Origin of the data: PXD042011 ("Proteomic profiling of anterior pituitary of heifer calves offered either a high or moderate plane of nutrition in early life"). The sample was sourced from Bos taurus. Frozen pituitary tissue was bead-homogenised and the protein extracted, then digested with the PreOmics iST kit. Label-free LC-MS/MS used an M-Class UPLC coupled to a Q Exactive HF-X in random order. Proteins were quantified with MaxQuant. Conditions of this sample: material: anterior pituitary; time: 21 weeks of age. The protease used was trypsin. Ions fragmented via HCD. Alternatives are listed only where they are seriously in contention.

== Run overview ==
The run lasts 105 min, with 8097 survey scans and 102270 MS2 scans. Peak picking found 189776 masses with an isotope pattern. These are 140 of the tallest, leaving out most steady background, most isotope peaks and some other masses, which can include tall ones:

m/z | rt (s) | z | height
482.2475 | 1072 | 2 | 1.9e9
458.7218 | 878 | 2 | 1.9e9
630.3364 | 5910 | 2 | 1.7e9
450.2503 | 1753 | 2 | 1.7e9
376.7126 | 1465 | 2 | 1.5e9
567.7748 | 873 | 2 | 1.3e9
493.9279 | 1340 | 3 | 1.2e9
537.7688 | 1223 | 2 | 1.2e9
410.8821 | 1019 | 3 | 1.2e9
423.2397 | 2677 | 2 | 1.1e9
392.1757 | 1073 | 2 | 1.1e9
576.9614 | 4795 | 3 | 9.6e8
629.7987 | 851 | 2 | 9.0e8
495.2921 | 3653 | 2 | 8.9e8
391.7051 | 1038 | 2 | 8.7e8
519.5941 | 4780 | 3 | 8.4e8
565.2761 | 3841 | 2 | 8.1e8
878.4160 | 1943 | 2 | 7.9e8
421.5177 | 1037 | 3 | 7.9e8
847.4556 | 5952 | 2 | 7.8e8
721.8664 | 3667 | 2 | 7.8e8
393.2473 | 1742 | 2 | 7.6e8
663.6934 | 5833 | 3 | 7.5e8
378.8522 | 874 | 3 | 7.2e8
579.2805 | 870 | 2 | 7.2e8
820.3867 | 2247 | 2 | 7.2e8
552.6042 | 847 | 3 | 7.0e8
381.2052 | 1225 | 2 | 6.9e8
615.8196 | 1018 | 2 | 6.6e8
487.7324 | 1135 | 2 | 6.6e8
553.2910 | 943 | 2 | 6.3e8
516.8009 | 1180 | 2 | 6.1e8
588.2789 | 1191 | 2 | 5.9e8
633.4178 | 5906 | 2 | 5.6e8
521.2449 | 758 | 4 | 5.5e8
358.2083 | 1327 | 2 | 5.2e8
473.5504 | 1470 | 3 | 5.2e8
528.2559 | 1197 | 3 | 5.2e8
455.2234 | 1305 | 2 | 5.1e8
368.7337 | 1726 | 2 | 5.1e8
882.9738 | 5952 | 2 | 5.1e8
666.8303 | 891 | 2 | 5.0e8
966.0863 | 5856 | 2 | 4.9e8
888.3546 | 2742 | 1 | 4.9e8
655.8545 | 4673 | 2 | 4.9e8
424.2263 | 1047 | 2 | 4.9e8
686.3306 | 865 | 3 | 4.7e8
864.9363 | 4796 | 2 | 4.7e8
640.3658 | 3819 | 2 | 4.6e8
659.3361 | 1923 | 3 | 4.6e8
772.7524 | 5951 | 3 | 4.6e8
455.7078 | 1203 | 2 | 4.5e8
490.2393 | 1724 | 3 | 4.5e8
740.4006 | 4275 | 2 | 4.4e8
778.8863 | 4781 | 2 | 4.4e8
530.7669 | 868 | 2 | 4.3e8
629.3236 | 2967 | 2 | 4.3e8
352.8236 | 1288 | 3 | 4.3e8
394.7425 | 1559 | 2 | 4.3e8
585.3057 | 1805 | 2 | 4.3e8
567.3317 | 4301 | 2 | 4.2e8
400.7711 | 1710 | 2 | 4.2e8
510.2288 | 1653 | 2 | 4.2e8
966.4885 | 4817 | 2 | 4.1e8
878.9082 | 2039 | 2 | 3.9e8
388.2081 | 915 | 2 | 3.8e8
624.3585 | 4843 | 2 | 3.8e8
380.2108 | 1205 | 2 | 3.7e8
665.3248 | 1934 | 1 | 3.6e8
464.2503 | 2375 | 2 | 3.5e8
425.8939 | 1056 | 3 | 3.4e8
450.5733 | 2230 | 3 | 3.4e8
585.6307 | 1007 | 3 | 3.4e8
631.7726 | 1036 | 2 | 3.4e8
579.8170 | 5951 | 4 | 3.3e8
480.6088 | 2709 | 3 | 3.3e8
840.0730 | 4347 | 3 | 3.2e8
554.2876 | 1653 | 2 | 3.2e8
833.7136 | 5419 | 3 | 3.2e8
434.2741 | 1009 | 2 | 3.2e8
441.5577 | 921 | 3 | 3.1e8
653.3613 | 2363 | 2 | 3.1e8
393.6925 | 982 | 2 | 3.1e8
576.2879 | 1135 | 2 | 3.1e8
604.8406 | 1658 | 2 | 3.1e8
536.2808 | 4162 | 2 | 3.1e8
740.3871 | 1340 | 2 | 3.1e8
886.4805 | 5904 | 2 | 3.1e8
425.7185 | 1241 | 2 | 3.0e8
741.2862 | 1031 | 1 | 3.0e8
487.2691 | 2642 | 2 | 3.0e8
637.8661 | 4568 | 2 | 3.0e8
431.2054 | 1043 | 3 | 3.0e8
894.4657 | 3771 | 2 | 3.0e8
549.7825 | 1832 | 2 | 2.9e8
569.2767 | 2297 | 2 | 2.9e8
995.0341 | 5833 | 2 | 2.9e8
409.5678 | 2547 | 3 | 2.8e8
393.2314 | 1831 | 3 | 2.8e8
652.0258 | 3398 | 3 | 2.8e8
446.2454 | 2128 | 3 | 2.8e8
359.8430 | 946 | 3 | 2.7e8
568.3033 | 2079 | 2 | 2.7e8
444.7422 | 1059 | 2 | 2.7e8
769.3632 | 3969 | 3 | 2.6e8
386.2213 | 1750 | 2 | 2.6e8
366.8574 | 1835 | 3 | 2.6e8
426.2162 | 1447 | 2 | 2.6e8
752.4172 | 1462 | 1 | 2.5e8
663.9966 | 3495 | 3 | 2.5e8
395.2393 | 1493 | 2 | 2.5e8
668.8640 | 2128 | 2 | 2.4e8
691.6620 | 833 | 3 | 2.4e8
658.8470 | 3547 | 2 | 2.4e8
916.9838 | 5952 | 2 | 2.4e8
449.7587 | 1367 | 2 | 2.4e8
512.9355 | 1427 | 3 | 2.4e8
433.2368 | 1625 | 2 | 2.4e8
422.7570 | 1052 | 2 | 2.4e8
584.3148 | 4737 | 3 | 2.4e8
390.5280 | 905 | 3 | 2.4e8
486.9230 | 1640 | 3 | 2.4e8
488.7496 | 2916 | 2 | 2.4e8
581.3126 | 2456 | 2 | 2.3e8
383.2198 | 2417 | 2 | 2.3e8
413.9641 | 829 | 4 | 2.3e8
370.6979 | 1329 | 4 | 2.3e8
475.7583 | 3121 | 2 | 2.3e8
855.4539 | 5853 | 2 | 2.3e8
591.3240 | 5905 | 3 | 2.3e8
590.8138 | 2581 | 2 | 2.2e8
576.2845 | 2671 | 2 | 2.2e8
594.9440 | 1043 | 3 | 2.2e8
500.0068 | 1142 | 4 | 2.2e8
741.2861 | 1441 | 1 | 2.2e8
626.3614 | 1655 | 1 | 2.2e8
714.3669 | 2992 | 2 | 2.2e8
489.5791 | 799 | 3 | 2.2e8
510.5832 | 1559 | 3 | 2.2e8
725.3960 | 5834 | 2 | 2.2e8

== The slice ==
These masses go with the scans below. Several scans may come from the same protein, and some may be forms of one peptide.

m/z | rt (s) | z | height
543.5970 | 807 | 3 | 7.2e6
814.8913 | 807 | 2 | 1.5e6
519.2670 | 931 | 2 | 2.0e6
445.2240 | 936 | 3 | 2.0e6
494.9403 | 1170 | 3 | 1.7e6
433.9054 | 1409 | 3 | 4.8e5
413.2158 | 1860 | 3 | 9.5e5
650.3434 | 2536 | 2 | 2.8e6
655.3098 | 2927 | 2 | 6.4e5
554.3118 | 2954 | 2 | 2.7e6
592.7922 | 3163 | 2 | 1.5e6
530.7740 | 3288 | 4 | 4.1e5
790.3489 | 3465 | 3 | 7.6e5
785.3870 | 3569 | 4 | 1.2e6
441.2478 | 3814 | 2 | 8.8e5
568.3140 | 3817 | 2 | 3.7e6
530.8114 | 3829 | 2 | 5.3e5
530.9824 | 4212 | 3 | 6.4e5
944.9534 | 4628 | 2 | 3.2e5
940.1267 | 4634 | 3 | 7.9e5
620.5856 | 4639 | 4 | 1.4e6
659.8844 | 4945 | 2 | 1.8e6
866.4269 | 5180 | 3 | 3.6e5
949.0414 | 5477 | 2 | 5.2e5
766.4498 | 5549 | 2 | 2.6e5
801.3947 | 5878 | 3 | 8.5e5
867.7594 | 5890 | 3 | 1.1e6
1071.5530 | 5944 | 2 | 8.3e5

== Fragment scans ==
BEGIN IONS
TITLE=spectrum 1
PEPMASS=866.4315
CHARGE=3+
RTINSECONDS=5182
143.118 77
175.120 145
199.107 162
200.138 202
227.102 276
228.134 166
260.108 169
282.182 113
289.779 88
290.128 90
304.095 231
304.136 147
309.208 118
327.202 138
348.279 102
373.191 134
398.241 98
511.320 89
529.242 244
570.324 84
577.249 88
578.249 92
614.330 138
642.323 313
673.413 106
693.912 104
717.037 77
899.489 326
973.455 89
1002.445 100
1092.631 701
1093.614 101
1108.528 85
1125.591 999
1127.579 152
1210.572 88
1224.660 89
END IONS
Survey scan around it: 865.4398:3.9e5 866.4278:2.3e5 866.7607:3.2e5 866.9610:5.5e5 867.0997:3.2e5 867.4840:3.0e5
Fragment assignments:
- 175.120: y1 +R
- 899.489: y8
- 1125.591: y10 +PE
- 1224.660: y11 +V
- 260.108: b2 +VC(+57.02)
- 373.191: b3 +L
- 1210.572: b10
Putative peptide: VC(+57.02)LYLTSC(+57.02)VNYVPEPENSALLR, fairly confident

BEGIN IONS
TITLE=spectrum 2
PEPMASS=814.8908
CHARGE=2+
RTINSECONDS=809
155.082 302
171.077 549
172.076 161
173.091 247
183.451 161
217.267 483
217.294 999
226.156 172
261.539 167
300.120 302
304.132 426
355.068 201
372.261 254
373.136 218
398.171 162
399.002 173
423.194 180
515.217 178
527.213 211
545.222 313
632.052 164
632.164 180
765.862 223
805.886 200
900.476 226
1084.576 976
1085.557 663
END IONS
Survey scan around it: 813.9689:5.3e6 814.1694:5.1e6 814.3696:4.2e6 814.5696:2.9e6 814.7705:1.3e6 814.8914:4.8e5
Fragment assignments:
- 372.261: y3 +PKK
- 900.476: y8
- 1084.576: y10 +PS
- 373.136: b4
- 545.222: b6 +AT
- 527.213: b6-H2O
- 173.091: a2
- 805.886: parent-H2O^2
Putative peptide: AEDGATPSPSNETPKK, fairly confident

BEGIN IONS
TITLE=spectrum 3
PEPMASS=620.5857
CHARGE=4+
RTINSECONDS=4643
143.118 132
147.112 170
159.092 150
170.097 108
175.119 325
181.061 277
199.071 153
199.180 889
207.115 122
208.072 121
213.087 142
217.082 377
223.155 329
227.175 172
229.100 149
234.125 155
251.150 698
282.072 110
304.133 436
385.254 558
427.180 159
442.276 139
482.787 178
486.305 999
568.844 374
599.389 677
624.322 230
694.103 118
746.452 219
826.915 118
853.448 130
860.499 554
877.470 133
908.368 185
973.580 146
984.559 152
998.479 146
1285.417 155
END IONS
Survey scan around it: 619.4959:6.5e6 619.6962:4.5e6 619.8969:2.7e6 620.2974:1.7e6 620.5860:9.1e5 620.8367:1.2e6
Fragment assignments:
- 175.119: y1 +R
- 385.254: y3 +PL
- 486.305: y4 +T
- 599.389: y5 +L
- 746.452: y6 +F
- 860.499: y7 +N
- 973.580: y8 +I
- 251.150: b2 +HL
- 624.322: b11^2
- 223.155: a2
Putative peptide: HLGAAERDFIHTASINFLTPLR, fairly confident

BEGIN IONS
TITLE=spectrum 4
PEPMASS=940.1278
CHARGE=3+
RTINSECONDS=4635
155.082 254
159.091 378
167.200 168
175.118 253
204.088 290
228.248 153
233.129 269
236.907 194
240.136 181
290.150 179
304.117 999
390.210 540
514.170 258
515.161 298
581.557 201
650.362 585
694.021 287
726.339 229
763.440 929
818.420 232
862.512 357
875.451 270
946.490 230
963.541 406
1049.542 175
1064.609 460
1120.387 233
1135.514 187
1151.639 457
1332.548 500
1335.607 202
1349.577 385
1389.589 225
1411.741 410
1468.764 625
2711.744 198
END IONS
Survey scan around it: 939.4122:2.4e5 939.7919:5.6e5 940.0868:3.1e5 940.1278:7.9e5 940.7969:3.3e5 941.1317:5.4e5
Fragment assignments:
- 175.118: y1 +R
- 390.210: y3 +SQ
- 650.362: y5 +FI
- 763.440: y6 +L
- 862.512: y7 +V
- 1064.609: y9 +TT
- 1151.639: y10 +S
- 1411.741: y12 +PY
- 1468.764: y13 +G
- 1349.577: b12
- 514.170: b4-H2O
- 515.161: b4-NH3
- 1332.548: b12-NH3
- 1389.589: b13-NH3
- 155.082: internal GP
Putative peptide: QC(+57.02)QDPAGHQDLVGPYSTTVLFISQR at M+1, fairly confident

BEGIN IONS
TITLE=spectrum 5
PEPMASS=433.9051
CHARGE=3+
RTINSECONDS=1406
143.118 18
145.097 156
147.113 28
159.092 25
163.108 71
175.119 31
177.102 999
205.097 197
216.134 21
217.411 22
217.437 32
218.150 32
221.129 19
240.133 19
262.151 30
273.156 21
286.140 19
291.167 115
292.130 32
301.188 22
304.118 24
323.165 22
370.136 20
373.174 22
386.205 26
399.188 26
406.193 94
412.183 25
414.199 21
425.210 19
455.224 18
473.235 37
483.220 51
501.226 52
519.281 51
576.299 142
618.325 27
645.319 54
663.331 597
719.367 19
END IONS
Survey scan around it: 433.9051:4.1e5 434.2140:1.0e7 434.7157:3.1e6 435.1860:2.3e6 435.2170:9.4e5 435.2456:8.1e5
Fragment assignments:
- 147.113: y1 +K
- 291.167: y3 +SG
- 406.193: y4 +D
- 645.319: y7 +AAP
- 323.165: y7^2
- 273.156: y3-H2O
Putative peptide: AIGEKRAAPDSGK, fairly confident

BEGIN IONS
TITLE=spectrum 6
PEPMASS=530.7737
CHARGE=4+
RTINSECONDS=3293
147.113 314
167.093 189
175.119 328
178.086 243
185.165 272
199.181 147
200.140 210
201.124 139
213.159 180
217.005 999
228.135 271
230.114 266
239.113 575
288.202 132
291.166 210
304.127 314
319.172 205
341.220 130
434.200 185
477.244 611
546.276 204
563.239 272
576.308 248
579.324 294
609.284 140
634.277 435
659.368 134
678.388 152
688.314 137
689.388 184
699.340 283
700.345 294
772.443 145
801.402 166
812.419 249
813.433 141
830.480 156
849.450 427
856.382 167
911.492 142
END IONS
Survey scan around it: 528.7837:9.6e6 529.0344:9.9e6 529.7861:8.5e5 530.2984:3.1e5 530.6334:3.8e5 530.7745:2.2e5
Fragment assignments:
- 175.119: y1 +R
- 319.172: y3 +GS
- 434.200: y4 +D
- 563.239: y5 +E
- 634.277: y6 +A
- 812.419: y15^2
Putative peptide: ERPNLPHTVTELVAEDGSR, fairly confident

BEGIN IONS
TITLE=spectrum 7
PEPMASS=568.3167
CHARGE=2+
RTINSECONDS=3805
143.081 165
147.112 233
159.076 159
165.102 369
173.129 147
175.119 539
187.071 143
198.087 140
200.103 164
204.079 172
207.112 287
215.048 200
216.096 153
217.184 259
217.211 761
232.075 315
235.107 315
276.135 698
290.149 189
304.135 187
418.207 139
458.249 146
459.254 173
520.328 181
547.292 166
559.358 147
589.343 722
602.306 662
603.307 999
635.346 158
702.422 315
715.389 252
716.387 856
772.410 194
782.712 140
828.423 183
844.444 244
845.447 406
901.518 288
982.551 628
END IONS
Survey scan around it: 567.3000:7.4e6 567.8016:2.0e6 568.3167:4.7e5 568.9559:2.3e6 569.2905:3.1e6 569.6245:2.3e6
Fragment assignments:
- 175.119: y1 +R
- 589.343: y5
- 702.422: y6 +L
- 901.518: y8 +AQ
- 235.107: b2 +YA
- 547.292: b5 +AQL
- 715.389: b7 +PA
- 207.112: a2
Putative peptide: YAAQLPAVFR, confident

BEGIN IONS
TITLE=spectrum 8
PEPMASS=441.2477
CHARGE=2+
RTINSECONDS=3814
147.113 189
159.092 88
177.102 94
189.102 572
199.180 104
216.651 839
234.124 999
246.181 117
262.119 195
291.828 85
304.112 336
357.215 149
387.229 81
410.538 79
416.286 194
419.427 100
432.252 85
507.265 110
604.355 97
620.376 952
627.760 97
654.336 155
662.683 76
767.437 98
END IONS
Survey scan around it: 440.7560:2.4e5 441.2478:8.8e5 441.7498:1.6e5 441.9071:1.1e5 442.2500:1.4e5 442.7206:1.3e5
Fragment assignments:
- 147.113: y1 +K
- 620.376: y5
- 767.437: y6 +F
- 262.119: b2 +NF
- 234.124: a2
Putative peptide: NFVQVFK, fairly confident

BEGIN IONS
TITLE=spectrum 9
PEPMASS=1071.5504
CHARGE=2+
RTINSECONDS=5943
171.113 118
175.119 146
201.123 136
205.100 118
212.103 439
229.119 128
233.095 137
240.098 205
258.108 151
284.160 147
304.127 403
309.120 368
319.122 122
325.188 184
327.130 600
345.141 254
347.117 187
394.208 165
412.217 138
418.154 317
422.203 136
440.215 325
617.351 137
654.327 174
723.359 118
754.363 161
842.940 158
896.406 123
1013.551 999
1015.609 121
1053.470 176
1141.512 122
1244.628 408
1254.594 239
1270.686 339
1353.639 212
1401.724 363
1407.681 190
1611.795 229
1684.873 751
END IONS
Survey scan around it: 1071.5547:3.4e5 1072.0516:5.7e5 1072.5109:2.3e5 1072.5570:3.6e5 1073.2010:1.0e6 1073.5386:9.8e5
Fragment assignments:
- 617.351: y5
- 1013.551: y9
- 1270.686: y12 +GSI
- 1401.724: y13 +M
- 1684.873: y16 +PSV
- 842.940: y16^2
- 258.108: b2 +EQ
- 345.141: b3 +S
- 240.098: b2-H2O
- 327.130: b3-H2O
- 440.215: b4-H2O
- 723.359: b7-H2O
- 171.113: internal GI
- 201.123: internal SL
- 229.119: internal DI
- 284.160: internal PSV
Putative peptide: EQSLPSVMGSIPEGILEDIK, fairly confident

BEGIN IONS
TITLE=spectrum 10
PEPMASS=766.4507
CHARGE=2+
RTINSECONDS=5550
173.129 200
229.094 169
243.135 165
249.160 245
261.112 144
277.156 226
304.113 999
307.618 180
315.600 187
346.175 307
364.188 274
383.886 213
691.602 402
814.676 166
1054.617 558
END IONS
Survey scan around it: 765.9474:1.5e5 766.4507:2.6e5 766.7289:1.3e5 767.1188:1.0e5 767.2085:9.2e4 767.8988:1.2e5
Fragment assignments:
- 1054.617: y10
- 277.156: b2 +LY
- 364.188: b3 +S
- 346.175: b3-H2O
- 249.160: a2
Putative peptide: LYSLPSPSVLVSLR at M+1, tentative

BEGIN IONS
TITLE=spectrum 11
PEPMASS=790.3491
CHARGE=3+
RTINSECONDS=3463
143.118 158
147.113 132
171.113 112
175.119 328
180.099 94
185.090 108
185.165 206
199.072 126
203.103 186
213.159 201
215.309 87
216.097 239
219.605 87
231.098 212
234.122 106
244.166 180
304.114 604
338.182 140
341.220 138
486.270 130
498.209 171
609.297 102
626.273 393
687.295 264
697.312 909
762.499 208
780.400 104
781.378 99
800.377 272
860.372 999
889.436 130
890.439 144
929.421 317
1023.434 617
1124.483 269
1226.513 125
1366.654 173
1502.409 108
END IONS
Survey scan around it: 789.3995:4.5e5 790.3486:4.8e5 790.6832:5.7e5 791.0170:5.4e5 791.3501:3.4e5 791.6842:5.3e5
Fragment assignments:
- 175.119: y1 +R
- 338.182: y2 +Y
- 498.209: y3 +C(+57.02)
- 626.273: y4 +Q
- 697.312: y5 +A
- 860.372: y6 +Y
- 1023.434: y7 +Y
- 1124.483: y8 +T
- 687.295: b5
- 800.377: b6 +I
- 929.421: b7 +E
- 185.090: internal TT-H2O
- 203.103: internal TT
- 216.097: internal SQ
Putative peptide: C(+57.02)LHEFIESQTTYYAQC(+57.02)YR, confident

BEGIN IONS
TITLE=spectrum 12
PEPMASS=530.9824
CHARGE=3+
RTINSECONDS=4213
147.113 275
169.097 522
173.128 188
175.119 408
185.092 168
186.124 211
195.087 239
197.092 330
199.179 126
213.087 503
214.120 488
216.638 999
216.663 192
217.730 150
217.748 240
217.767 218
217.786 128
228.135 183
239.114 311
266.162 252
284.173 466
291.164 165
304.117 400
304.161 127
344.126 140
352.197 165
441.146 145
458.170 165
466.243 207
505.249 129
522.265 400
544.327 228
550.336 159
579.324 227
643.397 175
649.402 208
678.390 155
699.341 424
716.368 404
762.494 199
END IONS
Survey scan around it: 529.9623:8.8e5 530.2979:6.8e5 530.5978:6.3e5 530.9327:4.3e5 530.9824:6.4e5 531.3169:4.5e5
Fragment assignments:
- 175.119: y1 +R
- 304.161: y2 +E
- 716.368: y6
- 550.336: b5
- 649.402: b6 +V
- 762.494: b7 +L
- 699.341: y6-NH3
- 173.128: a2
Putative peptide: SLVHLVLIGNQIER, fairly confident

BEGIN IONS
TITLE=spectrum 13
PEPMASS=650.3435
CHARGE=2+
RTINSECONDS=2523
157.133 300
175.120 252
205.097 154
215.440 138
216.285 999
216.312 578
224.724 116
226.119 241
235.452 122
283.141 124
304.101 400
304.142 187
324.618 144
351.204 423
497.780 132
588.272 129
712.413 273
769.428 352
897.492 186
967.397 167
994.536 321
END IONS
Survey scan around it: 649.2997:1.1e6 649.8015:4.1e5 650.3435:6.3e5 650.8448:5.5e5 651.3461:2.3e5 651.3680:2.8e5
Fragment assignments:
- 175.120: y1 +R
- 712.413: y7
- 769.428: y8 +G
- 897.492: y9 +Q
- 994.536: y10 +P
- 497.780: y10^2
- 588.272: b6
- 283.141: internal PQG
Putative peptide: ASFPQGPIGGVNR, fairly confident

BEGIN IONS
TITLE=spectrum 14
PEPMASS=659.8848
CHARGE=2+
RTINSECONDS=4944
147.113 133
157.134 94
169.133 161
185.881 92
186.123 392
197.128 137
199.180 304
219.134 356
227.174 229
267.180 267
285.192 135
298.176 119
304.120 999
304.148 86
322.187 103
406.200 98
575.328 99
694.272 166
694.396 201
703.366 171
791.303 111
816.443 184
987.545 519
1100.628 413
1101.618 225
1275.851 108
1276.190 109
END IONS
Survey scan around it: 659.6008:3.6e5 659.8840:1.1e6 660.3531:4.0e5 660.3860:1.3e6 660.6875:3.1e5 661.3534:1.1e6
Fragment assignments:
- 219.134: y2 +LS
- 186.123: b2 +GK
- 285.192: b3 +V
- 987.545: b9
- 1100.628: b10 +L
- 267.180: b3-H2O
- 298.176: internal PVT
- 703.366: internal PVTYLE
Putative peptide: GKVPVTYLELLS, fairly confident

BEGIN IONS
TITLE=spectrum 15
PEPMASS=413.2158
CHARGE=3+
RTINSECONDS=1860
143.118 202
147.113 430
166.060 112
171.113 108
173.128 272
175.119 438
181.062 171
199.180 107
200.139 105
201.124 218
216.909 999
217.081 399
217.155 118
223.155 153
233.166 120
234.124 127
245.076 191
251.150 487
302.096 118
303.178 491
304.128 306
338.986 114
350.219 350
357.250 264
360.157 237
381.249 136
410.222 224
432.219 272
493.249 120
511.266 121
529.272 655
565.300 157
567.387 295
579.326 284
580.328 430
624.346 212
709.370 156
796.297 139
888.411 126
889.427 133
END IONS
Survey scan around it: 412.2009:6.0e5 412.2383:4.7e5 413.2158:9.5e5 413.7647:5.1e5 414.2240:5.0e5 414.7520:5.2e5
Fragment assignments:
- 175.119: y1 +R
- 303.178: y2 +Q
- 432.219: y3 +E
- 529.272: y4 +P
- 350.219: b3 +VLH
- 709.370: b6 +PFD
- 511.266: y4-H2O
- 360.157: internal PFD
Putative peptide: VLHPFDPEQR, confident

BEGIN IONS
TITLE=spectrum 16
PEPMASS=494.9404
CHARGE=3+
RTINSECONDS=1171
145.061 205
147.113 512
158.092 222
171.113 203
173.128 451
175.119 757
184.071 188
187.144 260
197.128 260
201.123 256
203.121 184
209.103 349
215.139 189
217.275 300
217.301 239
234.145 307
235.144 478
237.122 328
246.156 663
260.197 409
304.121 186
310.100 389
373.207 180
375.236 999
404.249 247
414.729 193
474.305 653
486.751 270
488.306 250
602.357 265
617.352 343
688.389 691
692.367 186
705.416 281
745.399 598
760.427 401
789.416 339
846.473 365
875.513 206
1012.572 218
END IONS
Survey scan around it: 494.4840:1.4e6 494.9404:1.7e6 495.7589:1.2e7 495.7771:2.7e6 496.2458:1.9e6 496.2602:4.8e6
Fragment assignments:
- 147.113: y1 +K
- 234.145: y2 +S
- 404.249: y4 +GI
- 705.416: y7 +STL
- 875.513: y9 +AV
- 1012.572: y10 +H
- 692.367: y13^2 +YAH
- 688.389: y7-NH3
- 235.144: a2
Putative peptide: VYAHHAVSTLGISK, confident

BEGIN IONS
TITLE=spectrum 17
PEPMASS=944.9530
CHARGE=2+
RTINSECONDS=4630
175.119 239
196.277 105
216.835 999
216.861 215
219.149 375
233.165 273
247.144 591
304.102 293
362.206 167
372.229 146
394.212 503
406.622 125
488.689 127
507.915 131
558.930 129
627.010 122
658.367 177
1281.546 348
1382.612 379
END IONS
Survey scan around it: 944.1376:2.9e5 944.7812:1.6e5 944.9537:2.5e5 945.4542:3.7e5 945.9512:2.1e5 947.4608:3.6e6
Fragment assignments:
- 175.119: y1 +R
- 658.367: y6
- 1382.612: y13
- 247.144: b2 +FV
- 394.212: b3 +F
- 219.149: a2
- 362.206: internal FIT
Putative peptide: FVFITGC(+57.02)DSGFGNQLAR, fairly confident

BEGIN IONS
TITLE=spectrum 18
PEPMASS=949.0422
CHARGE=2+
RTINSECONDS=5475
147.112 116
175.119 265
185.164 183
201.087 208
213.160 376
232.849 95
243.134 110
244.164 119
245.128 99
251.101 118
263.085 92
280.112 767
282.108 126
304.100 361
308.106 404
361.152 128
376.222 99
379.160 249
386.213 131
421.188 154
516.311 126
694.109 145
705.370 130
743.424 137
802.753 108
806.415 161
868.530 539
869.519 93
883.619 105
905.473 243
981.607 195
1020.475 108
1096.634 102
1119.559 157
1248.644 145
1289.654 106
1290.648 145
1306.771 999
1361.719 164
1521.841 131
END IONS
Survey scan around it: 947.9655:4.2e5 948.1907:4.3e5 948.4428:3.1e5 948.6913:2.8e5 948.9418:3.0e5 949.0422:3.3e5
Fragment assignments:
- 175.119: y1 +R
- 516.311: y4 +EVI
- 868.530: y8
- 981.607: y9 +L
- 1096.634: y10 +D
- 1306.771: y12 +PL
- 1521.841: y14 +SQ
- 213.160: b2 +LV
- 376.222: b3 +Y
- 185.164: a2
- 361.152: internal YSQ-H2O
- 379.160: internal YSQ
Putative peptide: LVYSQPLDLPVGVEVIR, confident

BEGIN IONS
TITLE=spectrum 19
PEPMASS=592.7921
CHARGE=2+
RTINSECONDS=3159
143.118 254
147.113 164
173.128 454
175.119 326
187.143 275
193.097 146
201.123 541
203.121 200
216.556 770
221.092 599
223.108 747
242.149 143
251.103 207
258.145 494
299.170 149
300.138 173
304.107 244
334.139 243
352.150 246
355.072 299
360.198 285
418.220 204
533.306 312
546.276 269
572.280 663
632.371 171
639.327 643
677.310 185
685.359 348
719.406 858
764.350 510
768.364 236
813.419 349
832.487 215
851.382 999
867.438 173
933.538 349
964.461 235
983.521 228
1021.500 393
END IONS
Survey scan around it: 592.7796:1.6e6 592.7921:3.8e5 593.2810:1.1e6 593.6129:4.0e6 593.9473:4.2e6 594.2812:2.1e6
Fragment assignments:
- 175.119: y1 +R
- 639.327: y5
- 768.364: y6 +E
- 867.438: y7 +V
- 300.138: b3-H2O
Putative peptide: VSMVEPGYFR, fairly confident
Another precursor seems to contribute: YGLSSMQGWR (2+, m/z 592.78): b2 221.092, y3 418.220, y4 546.276, y6 764.350, y7 851.382, y8 964.461

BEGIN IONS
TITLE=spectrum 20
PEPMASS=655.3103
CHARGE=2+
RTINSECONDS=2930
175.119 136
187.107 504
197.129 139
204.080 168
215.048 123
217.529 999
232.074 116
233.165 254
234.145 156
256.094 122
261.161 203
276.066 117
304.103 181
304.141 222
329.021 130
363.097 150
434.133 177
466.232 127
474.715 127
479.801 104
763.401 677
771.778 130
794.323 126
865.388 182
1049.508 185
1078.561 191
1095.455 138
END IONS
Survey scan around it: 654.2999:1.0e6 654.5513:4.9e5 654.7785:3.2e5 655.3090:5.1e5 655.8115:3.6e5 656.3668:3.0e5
Fragment assignments:
- 234.145: y2 +SK
- 466.232: y4 +MT
- 763.401: y7 +PSI
- 232.074: b2 +AC(+57.02)
- 434.133: b4 +DS
- 204.080: a2
- 363.097: internal C(+57.02)DS
Putative peptide: AC(+57.02)DSLPSIMTSK, fairly confident

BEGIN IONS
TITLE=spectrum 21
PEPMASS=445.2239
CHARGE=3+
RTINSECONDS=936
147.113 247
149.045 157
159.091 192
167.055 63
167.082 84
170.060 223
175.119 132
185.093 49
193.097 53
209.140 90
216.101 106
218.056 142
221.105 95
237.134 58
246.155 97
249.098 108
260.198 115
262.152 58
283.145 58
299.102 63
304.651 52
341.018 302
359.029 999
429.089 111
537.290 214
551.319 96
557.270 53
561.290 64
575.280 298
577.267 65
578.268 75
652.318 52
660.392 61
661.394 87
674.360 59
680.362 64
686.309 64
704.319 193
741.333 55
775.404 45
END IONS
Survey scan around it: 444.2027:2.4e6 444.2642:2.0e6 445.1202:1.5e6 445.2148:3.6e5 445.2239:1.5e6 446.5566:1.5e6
Fragment assignments:
- 147.113: y1 +K
- 260.198: y2 +I
- 551.319: y4 +YQ
- 680.362: y5 +E
- 249.098: b2-H2O
Putative peptide: EHC(+57.02)KVEYQIK, fairly confident

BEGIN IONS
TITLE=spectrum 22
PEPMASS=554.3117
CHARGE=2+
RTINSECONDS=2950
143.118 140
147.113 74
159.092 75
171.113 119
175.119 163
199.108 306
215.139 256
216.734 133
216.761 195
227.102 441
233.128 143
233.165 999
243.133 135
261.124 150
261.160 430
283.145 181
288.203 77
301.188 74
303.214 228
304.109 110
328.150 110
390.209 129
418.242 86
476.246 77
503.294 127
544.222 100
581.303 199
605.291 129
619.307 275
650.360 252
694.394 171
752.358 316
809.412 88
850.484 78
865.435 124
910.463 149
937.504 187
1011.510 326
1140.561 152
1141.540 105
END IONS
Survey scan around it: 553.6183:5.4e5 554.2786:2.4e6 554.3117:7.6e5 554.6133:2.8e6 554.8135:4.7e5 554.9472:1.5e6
Fragment assignments:
- 175.119: y1 +R
- 390.209: y4 +GSA
- 503.294: y5 +L
- 650.360: y6 +F
- 850.484: y8 +SL
- 937.504: y9 +S
- 171.113: b2 +VA
- 143.118: a2
Putative peptide: VASSLFLGSAR, confident
Another precursor seems to contribute: IFYPETTDIYDRK (3+, m/z 554.28): y1 147.113, b2 261.160, y2 303.214, y3 418.242, y4 581.303, y6 809.412, y7 910.463, y8 1011.510

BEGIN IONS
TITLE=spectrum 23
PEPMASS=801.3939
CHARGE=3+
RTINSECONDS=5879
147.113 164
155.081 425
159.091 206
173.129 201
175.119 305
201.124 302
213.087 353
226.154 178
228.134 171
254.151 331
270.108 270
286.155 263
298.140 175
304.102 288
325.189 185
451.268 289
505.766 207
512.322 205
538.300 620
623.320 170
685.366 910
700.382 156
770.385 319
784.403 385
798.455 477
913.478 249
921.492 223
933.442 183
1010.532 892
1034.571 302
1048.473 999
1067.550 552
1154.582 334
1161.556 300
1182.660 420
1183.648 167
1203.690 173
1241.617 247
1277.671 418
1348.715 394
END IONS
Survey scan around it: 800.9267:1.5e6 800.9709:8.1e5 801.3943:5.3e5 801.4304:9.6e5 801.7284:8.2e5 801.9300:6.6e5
Fragment assignments:
- 175.119: y1 +R
- 538.300: y4 +SYI
- 685.366: y5 +F
- 798.455: y6 +L
- 913.478: y7 +D
- 1010.532: y8 +P
- 505.766: y8^2
- 1067.550: y9 +G
- 1154.582: y10 +S
- 1241.617: y11 +S
- 201.124: b2 +SL
- 451.268: b4 +LH
- 623.320: b6 +GD
- 770.385: b7 +F
- 933.442: b8 +Y
- 1048.473: b9 +D
- 1161.556: b10 +L
- 173.129: a2
- 155.081: internal GP
- 213.087: internal PD
- 270.108: internal GPD
Putative peptide: SLLHGDFYDLSSGPDLFSYIR, confident

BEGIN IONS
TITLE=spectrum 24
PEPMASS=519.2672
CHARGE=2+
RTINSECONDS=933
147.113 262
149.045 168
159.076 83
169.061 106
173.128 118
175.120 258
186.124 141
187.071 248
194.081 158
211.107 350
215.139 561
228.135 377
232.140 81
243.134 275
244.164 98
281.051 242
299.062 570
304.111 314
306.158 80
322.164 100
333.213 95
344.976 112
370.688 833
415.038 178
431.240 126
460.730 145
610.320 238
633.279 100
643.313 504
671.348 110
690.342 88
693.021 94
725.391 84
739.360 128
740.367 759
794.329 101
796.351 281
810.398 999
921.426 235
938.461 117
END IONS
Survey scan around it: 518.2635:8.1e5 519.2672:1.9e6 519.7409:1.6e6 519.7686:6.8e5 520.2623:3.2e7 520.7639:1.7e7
Fragment assignments:
- 147.113: y1 +K
- 333.213: y3 +SV
- 610.320: y5 +YN
- 739.360: y6 +E
- 810.398: y7 +A
- 938.461: y8 +Q
- 228.135: b2 +VQ
- 921.426: y8-NH3
- 460.730: y8-H2O^2
- 211.107: b2-NH3
Putative peptide: VQAEYNSVK, confident

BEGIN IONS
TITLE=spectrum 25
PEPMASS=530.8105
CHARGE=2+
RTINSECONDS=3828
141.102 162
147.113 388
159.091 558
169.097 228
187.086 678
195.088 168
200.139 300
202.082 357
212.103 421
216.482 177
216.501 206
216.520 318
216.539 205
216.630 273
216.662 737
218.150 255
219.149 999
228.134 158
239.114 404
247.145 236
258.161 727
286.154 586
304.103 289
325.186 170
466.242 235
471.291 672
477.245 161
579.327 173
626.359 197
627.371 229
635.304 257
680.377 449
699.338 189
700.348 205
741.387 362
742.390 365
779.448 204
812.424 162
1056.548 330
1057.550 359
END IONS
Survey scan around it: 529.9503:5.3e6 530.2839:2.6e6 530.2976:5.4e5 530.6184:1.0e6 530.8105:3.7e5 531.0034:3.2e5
Fragment assignments:
- 680.377: y6
- 779.448: y7 +V
- 169.097: b2 +AP
- 258.161: y2-H2O
- 141.102: a2
Putative peptide: APLVGFSLTR, fairly confident

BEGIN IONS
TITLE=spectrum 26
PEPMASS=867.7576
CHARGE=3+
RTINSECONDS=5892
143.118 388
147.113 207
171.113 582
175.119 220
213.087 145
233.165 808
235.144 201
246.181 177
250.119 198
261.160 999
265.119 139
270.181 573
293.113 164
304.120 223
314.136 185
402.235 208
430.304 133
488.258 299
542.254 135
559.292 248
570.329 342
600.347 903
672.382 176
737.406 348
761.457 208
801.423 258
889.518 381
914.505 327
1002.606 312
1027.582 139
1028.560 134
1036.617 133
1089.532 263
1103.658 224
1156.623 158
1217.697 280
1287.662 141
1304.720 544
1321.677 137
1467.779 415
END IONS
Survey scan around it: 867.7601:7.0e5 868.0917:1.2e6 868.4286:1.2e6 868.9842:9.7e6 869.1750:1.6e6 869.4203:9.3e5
Fragment assignments:
- 175.119: y1 +R
- 600.347: y5
- 737.406: y6 +H
- 1321.677: y11
- 1089.532: y18^2
- 261.160: b2 +IF
- 233.165: a2
- 314.136: internal PDT
Putative peptide: IFYPDTVEEWLEENVHPSLQR, fairly confident

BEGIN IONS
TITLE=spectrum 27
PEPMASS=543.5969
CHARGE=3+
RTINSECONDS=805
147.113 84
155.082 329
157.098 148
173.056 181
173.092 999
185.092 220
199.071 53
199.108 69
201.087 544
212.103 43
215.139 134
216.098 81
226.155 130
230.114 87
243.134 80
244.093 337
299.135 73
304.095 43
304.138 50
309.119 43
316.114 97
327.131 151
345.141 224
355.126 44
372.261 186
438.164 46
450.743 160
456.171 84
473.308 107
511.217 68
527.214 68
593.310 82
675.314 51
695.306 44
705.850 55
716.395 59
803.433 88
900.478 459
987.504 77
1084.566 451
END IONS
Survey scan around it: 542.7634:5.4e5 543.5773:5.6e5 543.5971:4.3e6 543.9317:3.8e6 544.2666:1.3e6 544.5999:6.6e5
Same neutral mass as scan 2, at another charge and at about the same time. Recurring here: scan 2's y3, y8 and y10.
Fragment assignments:
- 147.113: y1 +K
- 372.261: y3 +PK
- 473.308: y4 +T
- 716.395: y6 +NE
- 803.433: y7 +S
- 900.478: y8 +P
- 450.743: y8^2
- 987.504: y9 +S
- 1084.566: y10 +P
- 593.310: y11^2 +T
- 201.087: b2 +AE
- 316.114: b3 +D
- 705.850: y14-H2O^2
- 355.126: b4-H2O
- 527.214: b6-H2O
- 173.092: a2
- 157.098: internal PS-CO
- 173.056: internal DG
- 185.092: internal PS
- 199.108: internal TP
- 212.103: internal GAT-H2O
- 216.098: internal NE-CO
- 226.155: internal PK
- 230.114: internal GAT
- 244.093: internal NE
- 299.135: internal PSN
- 327.131: internal NET-H2O
- 345.141: internal NET
Putative peptide: AEDGATPSPSNETPKK, confident

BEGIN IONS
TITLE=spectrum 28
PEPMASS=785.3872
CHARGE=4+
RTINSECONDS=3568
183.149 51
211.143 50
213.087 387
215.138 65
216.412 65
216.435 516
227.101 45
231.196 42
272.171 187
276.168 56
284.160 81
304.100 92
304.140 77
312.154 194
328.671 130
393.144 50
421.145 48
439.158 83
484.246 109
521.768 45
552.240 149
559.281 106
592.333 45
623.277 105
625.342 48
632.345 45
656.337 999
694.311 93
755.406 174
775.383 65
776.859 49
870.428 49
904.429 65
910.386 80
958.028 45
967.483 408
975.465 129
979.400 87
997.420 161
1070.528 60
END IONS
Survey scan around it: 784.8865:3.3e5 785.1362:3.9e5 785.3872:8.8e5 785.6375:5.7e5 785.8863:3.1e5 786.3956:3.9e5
Fragment assignments:
- 276.168: y2 +TR
- 870.428: y7
- 967.483: y8 +P
- 484.246: y8^2
- 623.277: y5-NH3
- 975.465: y16-NH3^2
- 211.143: b2-NH3
Putative peptide: VKEDTSATPSGVLNHYTQSRPMVNSYTR, doubtful

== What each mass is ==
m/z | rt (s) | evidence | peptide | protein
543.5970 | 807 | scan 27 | AEDGATPSPSNETPKK | MARCKS
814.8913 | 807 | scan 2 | AEDGATPSPSNETPKK | MARCKS
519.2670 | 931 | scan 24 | VQAEYNSVK | FNDC3A
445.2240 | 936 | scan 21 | EHC(+57.02)KVEYQIK | CMBL
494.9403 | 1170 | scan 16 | VYAHHAVSTLGISK | HSDL1
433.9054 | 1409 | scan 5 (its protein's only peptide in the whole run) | AIGEKRAAPDSGK | TOX3 (rests on one peptide)
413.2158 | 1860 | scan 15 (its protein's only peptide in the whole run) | VLHPFDPEQR | MKRN2 (rests on one peptide)
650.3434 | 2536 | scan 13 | ASFPQGPIGGVNR | LYPLA1
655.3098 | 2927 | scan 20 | AC(+57.02)DSLPSIMTSK | PLVAP
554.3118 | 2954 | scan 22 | VASSLFLGSAR | DUSP28
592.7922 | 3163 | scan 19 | VSMVEPGYFR | HSD17B6
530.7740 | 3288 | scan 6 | ERPNLPHTVTELVAEDGSR | TRABD
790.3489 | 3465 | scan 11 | C(+57.02)LHEFIESQTTYYAQC(+57.02)YR | SH3GLB2
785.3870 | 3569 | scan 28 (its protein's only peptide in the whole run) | VKEDTSATPSGVLNHYTQSRPMVNSYTR (only a guess) | SLC24A1, if the peptide is right (rests on one peptide)
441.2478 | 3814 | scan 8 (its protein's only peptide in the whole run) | NFVQVFK | SEA domain-containing protein (A0AAA9TL21) (rests on one peptide)
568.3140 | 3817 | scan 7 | YAAQLPAVFR | PELP1
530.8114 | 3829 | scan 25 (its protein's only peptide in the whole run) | APLVGFSLTR | GPR108 (rests on one peptide)
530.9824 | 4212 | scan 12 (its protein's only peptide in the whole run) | SLVHLVLIGNQIER | ECM2 (rests on one peptide)
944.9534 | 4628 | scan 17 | FVFITGC(+57.02)DSGFGNQLAR | HSD17B6
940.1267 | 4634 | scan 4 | QC(+57.02)QDPAGHQDLVGPYSTTVLFISQR at M+1 | FNDC3A
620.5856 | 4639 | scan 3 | HLGAAERDFIHTASINFLTPLR | SH3GLB2
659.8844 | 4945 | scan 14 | GKVPVTYLELLS | SH3GLB2
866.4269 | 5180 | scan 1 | VC(+57.02)LYLTSC(+57.02)VNYVPEPENSALLR | PSMD2
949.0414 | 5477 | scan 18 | LVYSQPLDLPVGVEVIR | DMXL2
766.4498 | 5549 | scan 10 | LYSLPSPSVLVSLR at M+1 (uncertain) | DOCK7, if the peptide is right
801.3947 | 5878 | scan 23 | SLLHGDFYDLSSGPDLFSYIR | SLC3A2
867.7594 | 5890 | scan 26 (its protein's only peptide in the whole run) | IFYPDTVEEWLEENVHPSLQR | HEXD (rests on one peptide)
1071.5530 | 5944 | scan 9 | EQSLPSVMGSIPEGILEDIK | ACTR10

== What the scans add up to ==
- Scans 3, 11 and 14: 3 peptides of Endophilin-B2 (SH3GLB2, Q08DK5). These scans cover residues 124-145, 252-269 and 384-395 of its 395 residues.
- Scans 4 and 24: 2 peptides of Fibronectin type-III domain-containing protein 3A (FNDC3A, A0A3Q1LW57). These scans cover residues 409-417 and 1185-1209 of its 1260 residues.
- Scans 17 and 19: 2 peptides of 17-beta-hydroxysteroid dehydrogenase type 6 (HSD17B6, Q3T001). These scans cover residues 31-47 and 201-210 of its 317 residues.